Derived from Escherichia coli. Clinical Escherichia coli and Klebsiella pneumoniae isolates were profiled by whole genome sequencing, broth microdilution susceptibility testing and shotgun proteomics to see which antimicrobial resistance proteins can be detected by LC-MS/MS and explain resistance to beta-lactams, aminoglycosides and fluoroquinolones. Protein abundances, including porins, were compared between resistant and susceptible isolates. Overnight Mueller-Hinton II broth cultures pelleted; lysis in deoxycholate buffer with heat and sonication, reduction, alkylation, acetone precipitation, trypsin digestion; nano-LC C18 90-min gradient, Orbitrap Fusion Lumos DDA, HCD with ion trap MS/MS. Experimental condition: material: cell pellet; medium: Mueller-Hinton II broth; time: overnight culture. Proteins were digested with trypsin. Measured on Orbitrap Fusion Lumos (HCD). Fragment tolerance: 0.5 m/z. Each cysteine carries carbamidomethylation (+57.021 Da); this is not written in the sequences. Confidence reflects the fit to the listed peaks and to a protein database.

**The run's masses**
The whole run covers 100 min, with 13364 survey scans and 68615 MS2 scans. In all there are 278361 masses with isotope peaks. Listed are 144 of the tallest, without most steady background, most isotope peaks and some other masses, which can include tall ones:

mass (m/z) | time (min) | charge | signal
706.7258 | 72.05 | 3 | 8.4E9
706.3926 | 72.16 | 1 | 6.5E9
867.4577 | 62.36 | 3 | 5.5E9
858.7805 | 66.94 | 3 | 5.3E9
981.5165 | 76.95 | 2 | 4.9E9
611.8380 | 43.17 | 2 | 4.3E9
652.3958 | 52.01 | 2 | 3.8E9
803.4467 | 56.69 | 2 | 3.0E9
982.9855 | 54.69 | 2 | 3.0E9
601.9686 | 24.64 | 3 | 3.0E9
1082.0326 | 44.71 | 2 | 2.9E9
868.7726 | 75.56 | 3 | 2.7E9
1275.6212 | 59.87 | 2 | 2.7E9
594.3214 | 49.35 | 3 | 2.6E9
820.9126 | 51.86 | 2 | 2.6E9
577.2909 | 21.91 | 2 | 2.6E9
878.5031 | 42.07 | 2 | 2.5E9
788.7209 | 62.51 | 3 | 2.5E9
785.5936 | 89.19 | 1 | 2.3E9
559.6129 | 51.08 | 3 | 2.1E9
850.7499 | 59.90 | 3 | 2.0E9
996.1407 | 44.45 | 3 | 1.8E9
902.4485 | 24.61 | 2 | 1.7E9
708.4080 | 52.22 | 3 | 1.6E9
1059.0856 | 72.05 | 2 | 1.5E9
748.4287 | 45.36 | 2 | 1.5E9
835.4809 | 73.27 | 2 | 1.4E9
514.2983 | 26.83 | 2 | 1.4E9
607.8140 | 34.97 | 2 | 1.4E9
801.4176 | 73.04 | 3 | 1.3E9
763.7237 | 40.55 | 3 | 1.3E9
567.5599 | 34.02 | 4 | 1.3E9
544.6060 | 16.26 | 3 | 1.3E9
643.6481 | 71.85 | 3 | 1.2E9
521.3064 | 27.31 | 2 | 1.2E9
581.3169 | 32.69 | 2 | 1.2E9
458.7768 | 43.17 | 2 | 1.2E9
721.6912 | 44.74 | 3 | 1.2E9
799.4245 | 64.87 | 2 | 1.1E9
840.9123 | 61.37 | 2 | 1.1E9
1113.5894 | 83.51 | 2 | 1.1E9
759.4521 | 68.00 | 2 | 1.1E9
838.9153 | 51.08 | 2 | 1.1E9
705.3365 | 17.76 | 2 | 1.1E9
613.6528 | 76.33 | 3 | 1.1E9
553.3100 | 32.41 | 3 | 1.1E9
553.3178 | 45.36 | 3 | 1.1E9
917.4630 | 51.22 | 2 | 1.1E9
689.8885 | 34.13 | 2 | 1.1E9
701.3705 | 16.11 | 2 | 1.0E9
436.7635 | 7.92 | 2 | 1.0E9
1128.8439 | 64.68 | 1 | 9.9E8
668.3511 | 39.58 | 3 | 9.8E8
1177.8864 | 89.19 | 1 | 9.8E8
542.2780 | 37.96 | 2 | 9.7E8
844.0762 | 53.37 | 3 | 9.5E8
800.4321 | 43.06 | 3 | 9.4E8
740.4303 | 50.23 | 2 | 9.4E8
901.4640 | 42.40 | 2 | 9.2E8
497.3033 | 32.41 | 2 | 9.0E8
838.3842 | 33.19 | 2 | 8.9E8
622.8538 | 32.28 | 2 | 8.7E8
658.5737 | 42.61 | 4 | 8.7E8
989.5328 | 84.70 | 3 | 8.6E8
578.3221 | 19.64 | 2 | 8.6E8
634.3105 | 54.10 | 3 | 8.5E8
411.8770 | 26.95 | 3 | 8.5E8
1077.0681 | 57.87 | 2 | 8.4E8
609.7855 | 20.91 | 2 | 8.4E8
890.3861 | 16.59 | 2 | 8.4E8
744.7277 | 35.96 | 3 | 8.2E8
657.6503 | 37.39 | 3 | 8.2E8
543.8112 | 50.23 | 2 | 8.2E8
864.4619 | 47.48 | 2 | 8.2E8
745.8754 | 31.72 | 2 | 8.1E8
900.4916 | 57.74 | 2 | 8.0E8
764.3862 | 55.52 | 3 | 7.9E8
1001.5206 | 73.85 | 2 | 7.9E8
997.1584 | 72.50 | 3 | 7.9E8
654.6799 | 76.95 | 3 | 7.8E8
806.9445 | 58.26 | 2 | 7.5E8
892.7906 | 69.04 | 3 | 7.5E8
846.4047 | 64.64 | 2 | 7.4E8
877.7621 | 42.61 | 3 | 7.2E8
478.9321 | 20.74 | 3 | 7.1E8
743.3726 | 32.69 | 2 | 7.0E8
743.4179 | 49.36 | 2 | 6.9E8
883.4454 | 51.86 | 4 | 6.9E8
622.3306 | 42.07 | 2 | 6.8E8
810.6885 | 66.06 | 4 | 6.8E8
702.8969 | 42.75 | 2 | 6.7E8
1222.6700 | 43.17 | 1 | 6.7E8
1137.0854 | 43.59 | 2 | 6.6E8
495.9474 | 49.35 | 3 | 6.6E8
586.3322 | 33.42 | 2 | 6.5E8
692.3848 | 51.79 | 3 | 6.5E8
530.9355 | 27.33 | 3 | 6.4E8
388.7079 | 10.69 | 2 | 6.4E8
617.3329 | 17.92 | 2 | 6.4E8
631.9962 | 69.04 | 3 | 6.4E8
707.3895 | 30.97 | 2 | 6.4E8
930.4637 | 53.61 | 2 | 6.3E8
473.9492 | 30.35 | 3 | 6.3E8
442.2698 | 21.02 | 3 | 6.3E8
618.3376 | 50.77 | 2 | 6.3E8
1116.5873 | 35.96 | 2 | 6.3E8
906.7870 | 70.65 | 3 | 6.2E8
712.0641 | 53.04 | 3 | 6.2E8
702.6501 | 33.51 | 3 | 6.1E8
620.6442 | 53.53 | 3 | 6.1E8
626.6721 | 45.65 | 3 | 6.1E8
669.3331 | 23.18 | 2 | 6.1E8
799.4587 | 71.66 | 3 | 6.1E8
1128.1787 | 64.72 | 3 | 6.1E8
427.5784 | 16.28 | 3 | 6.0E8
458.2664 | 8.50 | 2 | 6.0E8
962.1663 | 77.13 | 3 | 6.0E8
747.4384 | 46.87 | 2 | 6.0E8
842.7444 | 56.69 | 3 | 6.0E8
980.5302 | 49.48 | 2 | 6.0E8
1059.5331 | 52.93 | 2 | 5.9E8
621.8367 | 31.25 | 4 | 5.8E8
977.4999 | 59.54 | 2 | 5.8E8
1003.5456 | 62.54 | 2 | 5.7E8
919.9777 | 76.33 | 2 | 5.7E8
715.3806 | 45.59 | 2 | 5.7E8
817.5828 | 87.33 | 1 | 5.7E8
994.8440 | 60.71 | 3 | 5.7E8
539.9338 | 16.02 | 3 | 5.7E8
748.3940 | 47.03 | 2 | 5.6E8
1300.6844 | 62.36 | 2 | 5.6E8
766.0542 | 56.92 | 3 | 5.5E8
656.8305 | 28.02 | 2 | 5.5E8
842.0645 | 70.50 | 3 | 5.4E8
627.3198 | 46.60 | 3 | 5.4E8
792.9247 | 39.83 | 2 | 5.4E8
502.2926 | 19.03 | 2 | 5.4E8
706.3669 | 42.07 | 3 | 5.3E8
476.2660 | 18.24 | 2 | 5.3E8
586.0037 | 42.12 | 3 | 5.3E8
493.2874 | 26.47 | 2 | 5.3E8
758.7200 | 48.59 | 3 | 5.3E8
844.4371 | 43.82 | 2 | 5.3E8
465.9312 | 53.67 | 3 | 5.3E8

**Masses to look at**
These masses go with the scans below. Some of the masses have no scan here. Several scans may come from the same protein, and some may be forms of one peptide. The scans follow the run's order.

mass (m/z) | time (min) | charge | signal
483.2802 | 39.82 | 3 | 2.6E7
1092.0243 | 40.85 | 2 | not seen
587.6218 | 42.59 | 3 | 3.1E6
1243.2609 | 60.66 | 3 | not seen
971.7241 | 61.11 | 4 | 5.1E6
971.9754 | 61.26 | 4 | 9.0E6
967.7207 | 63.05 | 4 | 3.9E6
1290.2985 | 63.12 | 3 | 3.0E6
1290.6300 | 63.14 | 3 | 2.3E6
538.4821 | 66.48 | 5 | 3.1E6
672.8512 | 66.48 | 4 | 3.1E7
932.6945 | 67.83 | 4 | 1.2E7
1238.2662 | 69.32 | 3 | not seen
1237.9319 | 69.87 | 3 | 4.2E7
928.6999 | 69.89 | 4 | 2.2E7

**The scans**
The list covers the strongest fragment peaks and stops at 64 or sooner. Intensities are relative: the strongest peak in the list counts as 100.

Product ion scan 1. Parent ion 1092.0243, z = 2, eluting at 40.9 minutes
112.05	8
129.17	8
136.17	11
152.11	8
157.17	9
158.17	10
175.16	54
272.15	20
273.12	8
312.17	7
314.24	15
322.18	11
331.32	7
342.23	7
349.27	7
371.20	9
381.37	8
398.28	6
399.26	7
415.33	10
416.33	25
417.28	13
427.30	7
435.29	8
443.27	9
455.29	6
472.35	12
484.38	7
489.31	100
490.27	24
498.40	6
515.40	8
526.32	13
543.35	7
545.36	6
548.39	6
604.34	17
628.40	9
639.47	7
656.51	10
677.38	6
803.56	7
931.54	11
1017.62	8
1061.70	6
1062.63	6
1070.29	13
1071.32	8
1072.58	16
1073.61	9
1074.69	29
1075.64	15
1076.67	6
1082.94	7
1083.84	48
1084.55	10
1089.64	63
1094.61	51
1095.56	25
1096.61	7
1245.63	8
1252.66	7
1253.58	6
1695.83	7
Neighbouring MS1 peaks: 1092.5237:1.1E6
Suggested sequence: RDSLAIFGNDYPTEDGTGVR
Chance of being right: 99%
Protein: UDP-glucose 4-epimerase (galE, P09147)
Fragment matches:
| m/z | ion |
|---|---|
| 489.31 | y5 |
| 1089.64 | b10 |
| 175.16 | y1 |
| 1094.61 | y10 |
| 1095.56 | y10 isotope |
| 490.27 | y5 isotope |
| 272.15 | b2 |
| 604.34 | y6 |
| 1072.58 | b10-17 |
| 314.24 | y3-17 |
| 526.32 | b5-17 |
| 472.35 | b4 |
| 931.54 | y9 |
| 136.17 | imm Y |
| 158.17 | y1-17 |
| 656.51 | b6 |
| 415.33 | y4-17 |
| 1073.61 | b10-17 isotope |
| 628.40 | a6 |
| 157.17 | y1-18 |
| 129.17 | a1 |
| 515.40 | a5 |
| 803.56 | b7 |
| 1252.66 | b11 |
| 543.35 | b5 |
| 639.47 | b6-17 |
| 342.23 | b3-17 |
| 455.29 | b4-17 |
| 1061.70 | a10 |
| 1253.58 | b11 isotope |
| 545.36 | b10^2+ |

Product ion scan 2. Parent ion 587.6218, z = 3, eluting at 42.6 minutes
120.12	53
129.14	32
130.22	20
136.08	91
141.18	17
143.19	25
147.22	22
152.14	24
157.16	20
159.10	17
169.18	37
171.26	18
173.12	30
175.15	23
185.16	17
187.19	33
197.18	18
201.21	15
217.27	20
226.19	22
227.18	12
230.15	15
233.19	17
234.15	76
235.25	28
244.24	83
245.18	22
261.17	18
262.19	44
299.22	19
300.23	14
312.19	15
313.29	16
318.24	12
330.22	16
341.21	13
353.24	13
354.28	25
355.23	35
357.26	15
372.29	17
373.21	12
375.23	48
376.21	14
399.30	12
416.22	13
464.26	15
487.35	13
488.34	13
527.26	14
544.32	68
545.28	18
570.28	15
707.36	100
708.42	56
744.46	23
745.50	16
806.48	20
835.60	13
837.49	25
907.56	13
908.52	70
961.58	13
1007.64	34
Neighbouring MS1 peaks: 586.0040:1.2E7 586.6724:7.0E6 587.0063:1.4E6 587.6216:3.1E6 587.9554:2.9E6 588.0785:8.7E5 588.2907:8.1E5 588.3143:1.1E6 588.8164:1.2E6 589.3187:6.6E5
Suggested sequence: NFIFSSSATVYGDQPK
Chance of being right: 99%
Protein: UDP-glucose 4-epimerase (galE, P09147)
Fragment matches:
| m/z | ion |
|---|---|
| 707.36 | y6 |
| 136.08 | imm Y |
| 244.24 | y2 |
| 234.15 | a2 |
| 544.32 | y5 |
| 708.42 | y6 isotope |
| 120.12 | imm F |
| 375.23 | b3 |
| 262.19 | b2 |
| 355.23 | y3-17 |
| 129.14 | y1-18 |
| 354.28 | y3-18 or y6^2+ |
| 226.19 | y2-18 |
| 147.22 | y1 |
| 806.48 | y7 |
| 545.28 | y5 isotope |
| 372.29 | y3 |
| 357.26 | b3-18 |
| 527.26 | y5-17 |
| 376.21 | b3 isotope |
| 907.56 | y8 |
| 487.35 | y4 |

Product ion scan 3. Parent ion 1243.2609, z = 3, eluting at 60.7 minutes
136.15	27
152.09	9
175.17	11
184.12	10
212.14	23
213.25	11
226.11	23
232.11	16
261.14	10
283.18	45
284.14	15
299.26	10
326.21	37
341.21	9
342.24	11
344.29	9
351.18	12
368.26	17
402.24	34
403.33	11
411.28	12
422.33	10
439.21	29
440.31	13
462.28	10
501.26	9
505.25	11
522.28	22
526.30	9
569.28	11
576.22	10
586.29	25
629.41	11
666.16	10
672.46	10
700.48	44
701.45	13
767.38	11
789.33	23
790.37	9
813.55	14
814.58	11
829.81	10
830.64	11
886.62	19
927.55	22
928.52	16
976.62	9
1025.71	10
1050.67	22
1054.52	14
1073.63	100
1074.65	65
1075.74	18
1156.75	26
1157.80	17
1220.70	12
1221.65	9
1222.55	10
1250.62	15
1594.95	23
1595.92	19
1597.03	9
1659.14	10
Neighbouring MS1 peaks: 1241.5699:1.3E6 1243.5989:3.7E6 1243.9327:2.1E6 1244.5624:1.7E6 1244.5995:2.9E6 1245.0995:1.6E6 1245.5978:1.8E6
Suggested sequence: YFNPVGAHPSGDMGEDPQGIPNNLM[Oxidation]PYIAQVAVGR
Chance of being right: 90%
Protein: UDP-glucose 4-epimerase (galE, P09147)
Fragment matches:
| m/z | ion |
|---|---|
| 1073.63 | y10 |
| 1074.65 | y10 isotope |
| 283.18 | a2 |
| 700.48 | y7 |
| 402.24 | y4 |
| 136.15 | imm Y |
| 1594.95 | y31-18^2+ |
| 522.28 | b4 |
| 886.62 | b17^2+ or y16^2+ |
| 232.11 | y2 |
| 813.55 | y8 |
| 701.45 | y7 isotope |
| 1220.70 | y11 |
| 175.17 | y1 |
| 629.41 | y6 |
| 505.25 | b4-17 |
| 403.33 | y4 isotope |
| 976.62 | y9 |
| 1221.65 | y11 isotope |
| 501.26 | y5 |

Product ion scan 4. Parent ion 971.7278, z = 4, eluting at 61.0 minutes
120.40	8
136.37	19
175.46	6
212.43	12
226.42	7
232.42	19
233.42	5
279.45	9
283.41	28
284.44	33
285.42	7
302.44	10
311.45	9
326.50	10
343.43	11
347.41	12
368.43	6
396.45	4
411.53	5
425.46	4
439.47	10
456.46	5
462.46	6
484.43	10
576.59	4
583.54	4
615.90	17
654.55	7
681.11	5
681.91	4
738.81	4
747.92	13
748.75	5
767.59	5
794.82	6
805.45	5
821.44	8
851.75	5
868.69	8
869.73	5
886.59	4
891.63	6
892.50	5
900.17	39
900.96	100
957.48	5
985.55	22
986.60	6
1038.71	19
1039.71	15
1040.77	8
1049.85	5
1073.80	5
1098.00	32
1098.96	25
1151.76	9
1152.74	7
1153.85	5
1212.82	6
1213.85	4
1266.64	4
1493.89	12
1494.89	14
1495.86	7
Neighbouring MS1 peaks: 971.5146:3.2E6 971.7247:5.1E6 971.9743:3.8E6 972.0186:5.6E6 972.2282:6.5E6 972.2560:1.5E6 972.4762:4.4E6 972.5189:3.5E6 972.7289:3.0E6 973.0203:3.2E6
Suggested sequence: YFNPVGAHPSGDM[Oxidation]GEDPQGIPNNLMPYIAQVAVGRR
Chance of being right: 90%
Protein: UDP-glucose 4-epimerase (galE, P09147)
Fragment matches:
| m/z | ion |
|---|---|
| 900.17 | y16^2+ |
| 1098.00 | y20^2+ |
| 311.45 | b5^2+ or b2 |
| 681.11 | y12^2+ |
| 767.59 | y7-18 |
| 851.75 | y15^2+ |
| 886.59 | b8 |

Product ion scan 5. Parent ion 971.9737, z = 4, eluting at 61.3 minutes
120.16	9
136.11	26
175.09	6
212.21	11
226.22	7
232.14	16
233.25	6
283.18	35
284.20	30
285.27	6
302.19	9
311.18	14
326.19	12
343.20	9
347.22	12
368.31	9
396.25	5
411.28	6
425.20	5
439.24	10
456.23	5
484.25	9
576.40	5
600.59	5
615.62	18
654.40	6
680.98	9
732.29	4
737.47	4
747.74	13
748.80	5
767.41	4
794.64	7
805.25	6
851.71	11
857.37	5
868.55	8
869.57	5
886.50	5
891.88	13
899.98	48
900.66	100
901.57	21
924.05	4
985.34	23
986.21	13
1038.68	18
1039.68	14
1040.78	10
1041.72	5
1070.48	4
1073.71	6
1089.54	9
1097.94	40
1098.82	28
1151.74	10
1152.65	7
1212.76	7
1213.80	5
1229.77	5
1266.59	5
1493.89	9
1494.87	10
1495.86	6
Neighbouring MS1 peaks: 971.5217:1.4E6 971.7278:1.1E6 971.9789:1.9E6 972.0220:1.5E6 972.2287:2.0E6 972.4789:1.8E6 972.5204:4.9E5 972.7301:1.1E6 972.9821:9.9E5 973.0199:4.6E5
Suggested sequence: YFNPVGAHPSGDM[Oxidation]GEDPQGIPNNLMPYIAQVAVGRR via the M+1 peak
Chance of being right: 80%
Protein: UDP-glucose 4-epimerase (galE, P09147), if the peptide is right
Fragment matches:
| m/z | ion |
|---|---|
| 899.98 | y16^2+ |
| 1097.94 | y20^2+ |
| 283.18 | a2 |
| 136.11 | imm Y |
| 985.34 | y18^2+ |
| 615.62 | y11^2+ |
| 311.18 | b2 |
| 851.71 | y15^2+ |
| 120.16 | imm F |
| 680.98 | y12^2+ |
| 868.55 | b8-18 |
| 1212.76 | y11-17 |
| 794.64 | y14^2+ |
| 175.09 | y1 |
| 886.50 | b8 |
| 1229.77 | y11 |
| 425.20 | b3 |
| 1213.80 | y11-17 isotope |
| 869.57 | b8-18 isotope |
| 737.47 | y13^2+ |
| 767.41 | y7-18 |
| 1070.48 | b10 |

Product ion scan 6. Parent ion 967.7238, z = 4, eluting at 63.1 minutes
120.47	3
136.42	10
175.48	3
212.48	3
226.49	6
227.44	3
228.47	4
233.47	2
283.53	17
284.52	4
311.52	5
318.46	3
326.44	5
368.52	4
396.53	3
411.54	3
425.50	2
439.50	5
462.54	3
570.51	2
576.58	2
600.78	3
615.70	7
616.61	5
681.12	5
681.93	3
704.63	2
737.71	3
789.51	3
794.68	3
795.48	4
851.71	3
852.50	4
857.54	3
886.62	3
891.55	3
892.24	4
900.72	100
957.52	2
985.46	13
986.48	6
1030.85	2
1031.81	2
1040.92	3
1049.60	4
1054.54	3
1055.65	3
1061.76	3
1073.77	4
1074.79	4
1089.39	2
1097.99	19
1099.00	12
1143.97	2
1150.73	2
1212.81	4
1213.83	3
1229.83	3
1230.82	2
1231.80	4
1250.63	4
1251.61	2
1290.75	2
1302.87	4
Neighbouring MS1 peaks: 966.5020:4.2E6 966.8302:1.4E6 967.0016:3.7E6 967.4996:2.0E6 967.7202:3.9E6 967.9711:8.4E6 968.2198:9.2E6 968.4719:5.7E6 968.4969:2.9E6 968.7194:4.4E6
Suggested sequence: YFNPVGAHPSGDMGEDPQGIPNNLMPYIAQVAVGRR
Chance of being right: 90%
Protein: UDP-glucose 4-epimerase (galE, P09147)
Fragment matches:
| m/z | ion |
|---|---|
| 1097.99 | y20^2+ |
| 985.46 | y18^2+ |

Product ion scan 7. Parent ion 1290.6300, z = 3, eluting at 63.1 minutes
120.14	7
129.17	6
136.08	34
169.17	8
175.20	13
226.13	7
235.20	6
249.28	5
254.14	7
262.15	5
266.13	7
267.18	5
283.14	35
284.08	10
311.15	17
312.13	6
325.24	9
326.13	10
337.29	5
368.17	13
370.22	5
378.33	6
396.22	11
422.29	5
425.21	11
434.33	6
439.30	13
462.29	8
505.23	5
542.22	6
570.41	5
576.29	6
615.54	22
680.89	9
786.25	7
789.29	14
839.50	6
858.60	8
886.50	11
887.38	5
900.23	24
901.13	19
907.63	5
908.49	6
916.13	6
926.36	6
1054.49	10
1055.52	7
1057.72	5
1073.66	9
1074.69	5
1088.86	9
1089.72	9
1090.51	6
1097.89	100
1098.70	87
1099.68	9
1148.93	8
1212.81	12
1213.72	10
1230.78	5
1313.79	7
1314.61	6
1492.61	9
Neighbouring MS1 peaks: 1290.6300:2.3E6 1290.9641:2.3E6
Suggested sequence: YFNPVGAHPSGDMGEDPQGIPNNLMPYIAQVAVGRR via the M+2 peak
Chance of being right: 70%
Other contenders: YFNPVGAHPSGDMGEDPQGIPNN[Deamidated]LMPYIAQVAVGRR via the M+1 peak, 5%; YFNPVGAHPSGDMGEDPQGIPN[Deamidated]NLMPYIAQVAVGRR via the M+1 peak, 5%
A deamidated peptide is hard to tell from a heavier isotope of the unmodified one.
Protein: UDP-glucose 4-epimerase (galE, P09147), if the peptide is right
Fragment matches (first sequence):
| m/z | ion |
|---|---|
| 1097.89 | y20^2+ |
| 283.14 | a2 |
| 136.08 | imm Y |
| 900.23 | y16^2+ |
| 615.54 | y11^2+ |
| 311.15 | b2 |
| 175.20 | y1 |
| 1212.81 | y11-17 |
| 886.50 | b8 |
| 425.21 | b3 |
| 1213.72 | y11-17 isotope |
| 680.89 | y12^2+ |
| 858.60 | a8 |
| 120.14 | imm F |
| 1313.79 | y24^2+ |
| 839.50 | y8-17 |
| 370.22 | y3-18 |
| 505.23 | b4-17 |
| 887.38 | b8 isotope |

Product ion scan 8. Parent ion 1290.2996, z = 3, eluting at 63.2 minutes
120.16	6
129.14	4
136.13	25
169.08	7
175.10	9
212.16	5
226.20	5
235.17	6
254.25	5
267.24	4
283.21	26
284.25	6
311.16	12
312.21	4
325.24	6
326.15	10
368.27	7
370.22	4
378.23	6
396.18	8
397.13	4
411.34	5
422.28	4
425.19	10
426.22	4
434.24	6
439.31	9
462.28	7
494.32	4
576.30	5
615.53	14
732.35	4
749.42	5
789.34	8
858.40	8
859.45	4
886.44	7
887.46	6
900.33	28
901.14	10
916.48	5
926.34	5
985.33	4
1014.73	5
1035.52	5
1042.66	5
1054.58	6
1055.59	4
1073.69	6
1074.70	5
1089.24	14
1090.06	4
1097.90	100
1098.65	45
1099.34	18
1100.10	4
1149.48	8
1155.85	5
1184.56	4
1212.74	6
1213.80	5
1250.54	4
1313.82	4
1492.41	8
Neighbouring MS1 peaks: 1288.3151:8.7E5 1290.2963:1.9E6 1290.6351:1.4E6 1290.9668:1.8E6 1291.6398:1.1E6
Suggested sequence: YFNPVGAHPSGDMGEDPQGIPNNLMPYIAQVAVGRR via the M+1 peak
Chance of being right: 45%
Other contenders: YFNPVGAHPSGDMGEDPQGIPNN[Deamidated]LMPYIAQVAVGRR, 20%; YFNPVGAHPSGDMGEDPQGIPN[Deamidated]NLMPYIAQVAVGRR, 15%; YFNPVGAHPSGDMGEDPQGIPNNLMPYIAQ[Deamidated]VAVGRR, 5%
A deamidated peptide is hard to tell from a heavier isotope of the unmodified one.
Protein: UDP-glucose 4-epimerase (galE, P09147)
Fragment matches (first sequence):
| m/z | ion |
|---|---|
| 1097.90 | y20^2+ |
| 900.33 | y16^2+ |
| 283.21 | a2 |
| 136.13 | imm Y |
| 615.53 | y11^2+ |
| 311.16 | b2 |
| 425.19 | b3 |
| 175.10 | y1 |
| 886.44 | b8 |
| 120.16 | imm F |
| 1212.74 | y11-17 |
| 1213.80 | y11-17 isotope |
| 749.42 | b7 |
| 1035.52 | b20^2+ |
| 1313.82 | y24^2+ |
| 985.33 | y18^2+ |
| 370.22 | y3-18 |

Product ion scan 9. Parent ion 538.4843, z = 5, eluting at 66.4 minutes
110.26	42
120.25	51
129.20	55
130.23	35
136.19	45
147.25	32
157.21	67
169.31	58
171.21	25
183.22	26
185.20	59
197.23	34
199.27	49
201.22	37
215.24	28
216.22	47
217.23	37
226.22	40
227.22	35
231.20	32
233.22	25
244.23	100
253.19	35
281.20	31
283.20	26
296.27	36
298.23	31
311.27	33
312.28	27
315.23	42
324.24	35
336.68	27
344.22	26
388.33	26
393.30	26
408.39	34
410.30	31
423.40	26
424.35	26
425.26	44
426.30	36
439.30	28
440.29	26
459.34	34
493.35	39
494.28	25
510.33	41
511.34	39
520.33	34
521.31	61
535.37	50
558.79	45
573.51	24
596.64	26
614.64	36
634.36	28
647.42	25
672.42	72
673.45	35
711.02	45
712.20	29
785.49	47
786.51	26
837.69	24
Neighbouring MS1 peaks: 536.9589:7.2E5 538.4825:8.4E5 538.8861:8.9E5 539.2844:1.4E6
Suggested sequence: NEALMTEILHDHAIDTVIHFAGLK
Chance of being right: 99%
Protein: UDP-glucose 4-epimerase (galE, P09147)
Fragment matches:
| m/z | ion |
|---|---|
| 672.42 | y6 |
| 120.25 | imm F |
| 535.37 | y5 |
| 785.49 | y7 |
| 216.22 | a2 |
| 315.23 | b3 |
| 673.45 | y6 isotope |
| 147.25 | y1 |
| 336.68 | y6^2+ |
| 393.30 | y7^2+ |
| 786.51 | y7 isotope |
| 388.33 | y4 |
| 837.69 | y15^2+ |

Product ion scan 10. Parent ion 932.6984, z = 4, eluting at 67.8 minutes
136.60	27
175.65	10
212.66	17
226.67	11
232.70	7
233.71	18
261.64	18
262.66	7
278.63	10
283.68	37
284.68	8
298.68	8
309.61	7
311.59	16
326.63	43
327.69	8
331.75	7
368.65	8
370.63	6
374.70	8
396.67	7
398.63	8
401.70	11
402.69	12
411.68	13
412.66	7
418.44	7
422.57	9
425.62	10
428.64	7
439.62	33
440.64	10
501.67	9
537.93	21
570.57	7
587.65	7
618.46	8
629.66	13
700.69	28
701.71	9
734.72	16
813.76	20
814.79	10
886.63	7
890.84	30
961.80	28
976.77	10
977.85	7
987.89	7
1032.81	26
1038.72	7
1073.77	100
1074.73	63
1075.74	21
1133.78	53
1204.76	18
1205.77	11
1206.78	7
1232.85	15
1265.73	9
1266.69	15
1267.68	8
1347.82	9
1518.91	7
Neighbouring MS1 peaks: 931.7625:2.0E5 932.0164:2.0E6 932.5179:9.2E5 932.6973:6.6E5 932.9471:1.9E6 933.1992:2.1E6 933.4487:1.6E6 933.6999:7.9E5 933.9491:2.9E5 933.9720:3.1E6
Same neutral mass as scan 3, in a different charge state, but 7 min later. A modification may sit on another residue here, which would move the fragments between the two sites. Recurring here: that scan's y4, y5, y6, y7, y8, y9 and y10.
Suggested sequence: YFNPVGAHPSGDM[Oxidation]GEDPQGIPNNLMPYIAQVAVGR
Chance of being right: 80%
Other contenders: YFNPVGAHPSGDMGEDPQGIPNNLM[Oxidation]PYIAQVAVGR, 10%
The peaks do not settle the modification site.
Protein: UDP-glucose 4-epimerase (galE, P09147)
Fragment matches (first sequence):
| m/z | ion |
|---|---|
| 1073.77 | y10 |
| 1074.73 | y10 isotope |
| 700.69 | y7 |
| 813.76 | y8 |
| 1204.76 | y11 |
| 311.59 | b5^2+ or b2 |
| 629.66 | y6 |
| 402.69 | y4 |
| 1205.77 | y11 isotope |
| 425.62 | b3 |
| 814.79 | y8 isotope |
| 976.77 | y9 |
| 701.71 | y7 isotope |
| 501.67 | y5 |
| 977.85 | y9 isotope |
| 886.63 | b8 |

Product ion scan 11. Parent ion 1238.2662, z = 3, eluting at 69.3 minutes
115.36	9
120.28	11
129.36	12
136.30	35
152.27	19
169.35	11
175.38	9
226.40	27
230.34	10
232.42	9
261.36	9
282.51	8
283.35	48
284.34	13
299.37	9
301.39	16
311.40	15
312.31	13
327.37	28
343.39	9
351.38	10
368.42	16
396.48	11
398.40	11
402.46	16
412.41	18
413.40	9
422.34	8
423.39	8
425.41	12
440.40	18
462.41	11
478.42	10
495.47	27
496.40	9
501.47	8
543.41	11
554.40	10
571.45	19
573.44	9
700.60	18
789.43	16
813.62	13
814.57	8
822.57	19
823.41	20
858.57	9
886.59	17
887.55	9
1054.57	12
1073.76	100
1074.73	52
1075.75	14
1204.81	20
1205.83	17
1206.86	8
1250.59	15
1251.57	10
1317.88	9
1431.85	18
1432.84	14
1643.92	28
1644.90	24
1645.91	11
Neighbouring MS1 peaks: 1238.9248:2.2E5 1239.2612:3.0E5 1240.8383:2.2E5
Suggested sequence: YFNPVGAHPSGDMGEDPQGIPN[Deamidated]NLMPYIAQVAVGR
Chance of being right: 45%
Other contenders: YFNPVGAHPSGDMGEDPQGIPNN[Deamidated]LMPYIAQVAVGR, 35%; YFNPVGAHPSGDMGEDPQGIPNNLMPYIAQVAVGR via the M+1 peak, 5%
Protein: UDP-glucose 4-epimerase (galE, P09147)
Fragment matches (first sequence):
| m/z | ion |
|---|---|
| 1073.76 | y10 |
| 1074.73 | y10 isotope |
| 283.35 | a2 |
| 136.30 | imm Y |
| 1643.92 | y15 |
| 1204.81 | y11 |
| 822.57 | y15^2+ |
| 700.60 | y7 |
| 1431.85 | y13 |
| 1205.83 | y11 isotope |
| 886.59 | b8 |
| 402.46 | y4 |
| 311.40 | b2 or b5^2+ |
| 1432.84 | y13 isotope |
| 813.62 | y8 |
| 425.41 | b3 |
| 120.28 | imm F |
| 1317.88 | y12 |
| 858.57 | a8 |
| 887.55 | b8 isotope |
| 232.42 | y2 |
| 175.38 | y1 |
| 814.57 | y8 isotope |
| 501.47 | y5 |

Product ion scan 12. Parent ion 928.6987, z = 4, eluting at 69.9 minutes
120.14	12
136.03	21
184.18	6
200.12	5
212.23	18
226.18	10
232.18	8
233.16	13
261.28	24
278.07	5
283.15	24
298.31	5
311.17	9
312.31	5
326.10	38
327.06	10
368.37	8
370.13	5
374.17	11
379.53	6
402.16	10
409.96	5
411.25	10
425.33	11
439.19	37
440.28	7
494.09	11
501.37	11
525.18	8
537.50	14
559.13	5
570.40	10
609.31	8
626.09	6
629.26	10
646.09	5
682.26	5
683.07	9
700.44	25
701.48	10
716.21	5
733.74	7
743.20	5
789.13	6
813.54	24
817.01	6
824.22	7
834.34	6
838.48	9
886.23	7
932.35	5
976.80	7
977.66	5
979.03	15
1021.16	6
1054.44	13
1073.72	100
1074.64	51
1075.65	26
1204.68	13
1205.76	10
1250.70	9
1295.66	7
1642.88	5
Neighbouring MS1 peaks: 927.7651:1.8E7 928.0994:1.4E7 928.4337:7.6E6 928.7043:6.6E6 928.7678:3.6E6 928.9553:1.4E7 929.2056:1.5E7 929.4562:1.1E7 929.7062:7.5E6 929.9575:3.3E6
Relative to scan 3, this peptide measures about 16.00 Da lighter. Shared peaks include scan 3's y2, y4, y5, y7, y8, y9 and y10. Moved by the same mass: scan 3's y11 to 1204.68.
Suggested sequence: YFNPVGAHPSGDMGEDPQGIPNNLMPYIAQVAVGR
Chance of being right: 90%
Protein: UDP-glucose 4-epimerase (galE, P09147)
Fragment matches:
| m/z | ion |
|---|---|
| 1073.72 | y10 |
| 1074.64 | y10 isotope |
| 700.44 | y7 |
| 283.15 | a2 |
| 813.54 | y8 |
| 136.03 | imm Y |
| 979.03 | b19^2+ |
| 537.50 | y10^2+ |
| 1204.68 | y11 |
| 120.14 | imm F |
| 425.33 | b3 |
| 501.37 | y5 |
| 1205.76 | y11 isotope |
| 402.16 | y4 |
| 701.48 | y7 isotope |
| 311.17 | b2 |
| 232.18 | y2 |
| 976.80 | y9 |
| 1642.88 | y15 |

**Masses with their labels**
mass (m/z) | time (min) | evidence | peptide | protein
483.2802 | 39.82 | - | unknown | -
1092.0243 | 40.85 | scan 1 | RDSLAIFGNDYPTEDGTGVR | galE
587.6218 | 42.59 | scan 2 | NFIFSSSATVYGDQPK | galE
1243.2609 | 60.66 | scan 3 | YFNPVGAHPSGDMGEDPQGIPNNLM[Oxidation]PYIAQVAVGR | galE
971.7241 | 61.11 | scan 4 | YFNPVGAHPSGDM[Oxidation]GEDPQGIPNNLMPYIAQVAVGRR | galE
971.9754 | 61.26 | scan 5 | YFNPVGAHPSGDM[Oxidation]GEDPQGIPNNLMPYIAQVAVGRR via the M+1 peak (uncertain) | galE, if the peptide is right
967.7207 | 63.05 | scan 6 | YFNPVGAHPSGDMGEDPQGIPNNLMPYIAQVAVGRR | galE
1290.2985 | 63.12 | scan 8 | YFNPVGAHPSGDMGEDPQGIPNNLMPYIAQVAVGRR via the M+1 peak (uncertain) | galE
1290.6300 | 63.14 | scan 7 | YFNPVGAHPSGDMGEDPQGIPNNLMPYIAQVAVGRR via the M+2 peak (uncertain) | galE, if the peptide is right
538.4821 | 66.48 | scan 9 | NEALMTEILHDHAIDTVIHFAGLK | galE
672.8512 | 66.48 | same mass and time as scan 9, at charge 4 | NEALMTEILHDHAIDTVIHFAGLK | galE
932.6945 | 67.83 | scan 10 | YFNPVGAHPSGDM[Oxidation]GEDPQGIPNNLMPYIAQVAVGR (site uncertain) | galE
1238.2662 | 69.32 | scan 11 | YFNPVGAHPSGDMGEDPQGIPN[Deamidated]NLMPYIAQVAVGR (modification uncertain) | galE
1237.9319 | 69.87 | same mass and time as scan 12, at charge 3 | YFNPVGAHPSGDMGEDPQGIPNNLMPYIAQVAVGR | galE
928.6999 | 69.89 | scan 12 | YFNPVGAHPSGDMGEDPQGIPNNLMPYIAQVAVGR | galE

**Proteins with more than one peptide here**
- Scans 1, 2, 3, 4, 6, 8, 9, 10, 11 and 12: 5 peptides of UDP-glucose 4-epimerase (galE, P09147). These scans cover residues 61-84, 118-133 and 177-231 of its 338 residues. Scans 5 and 7 may belong here too.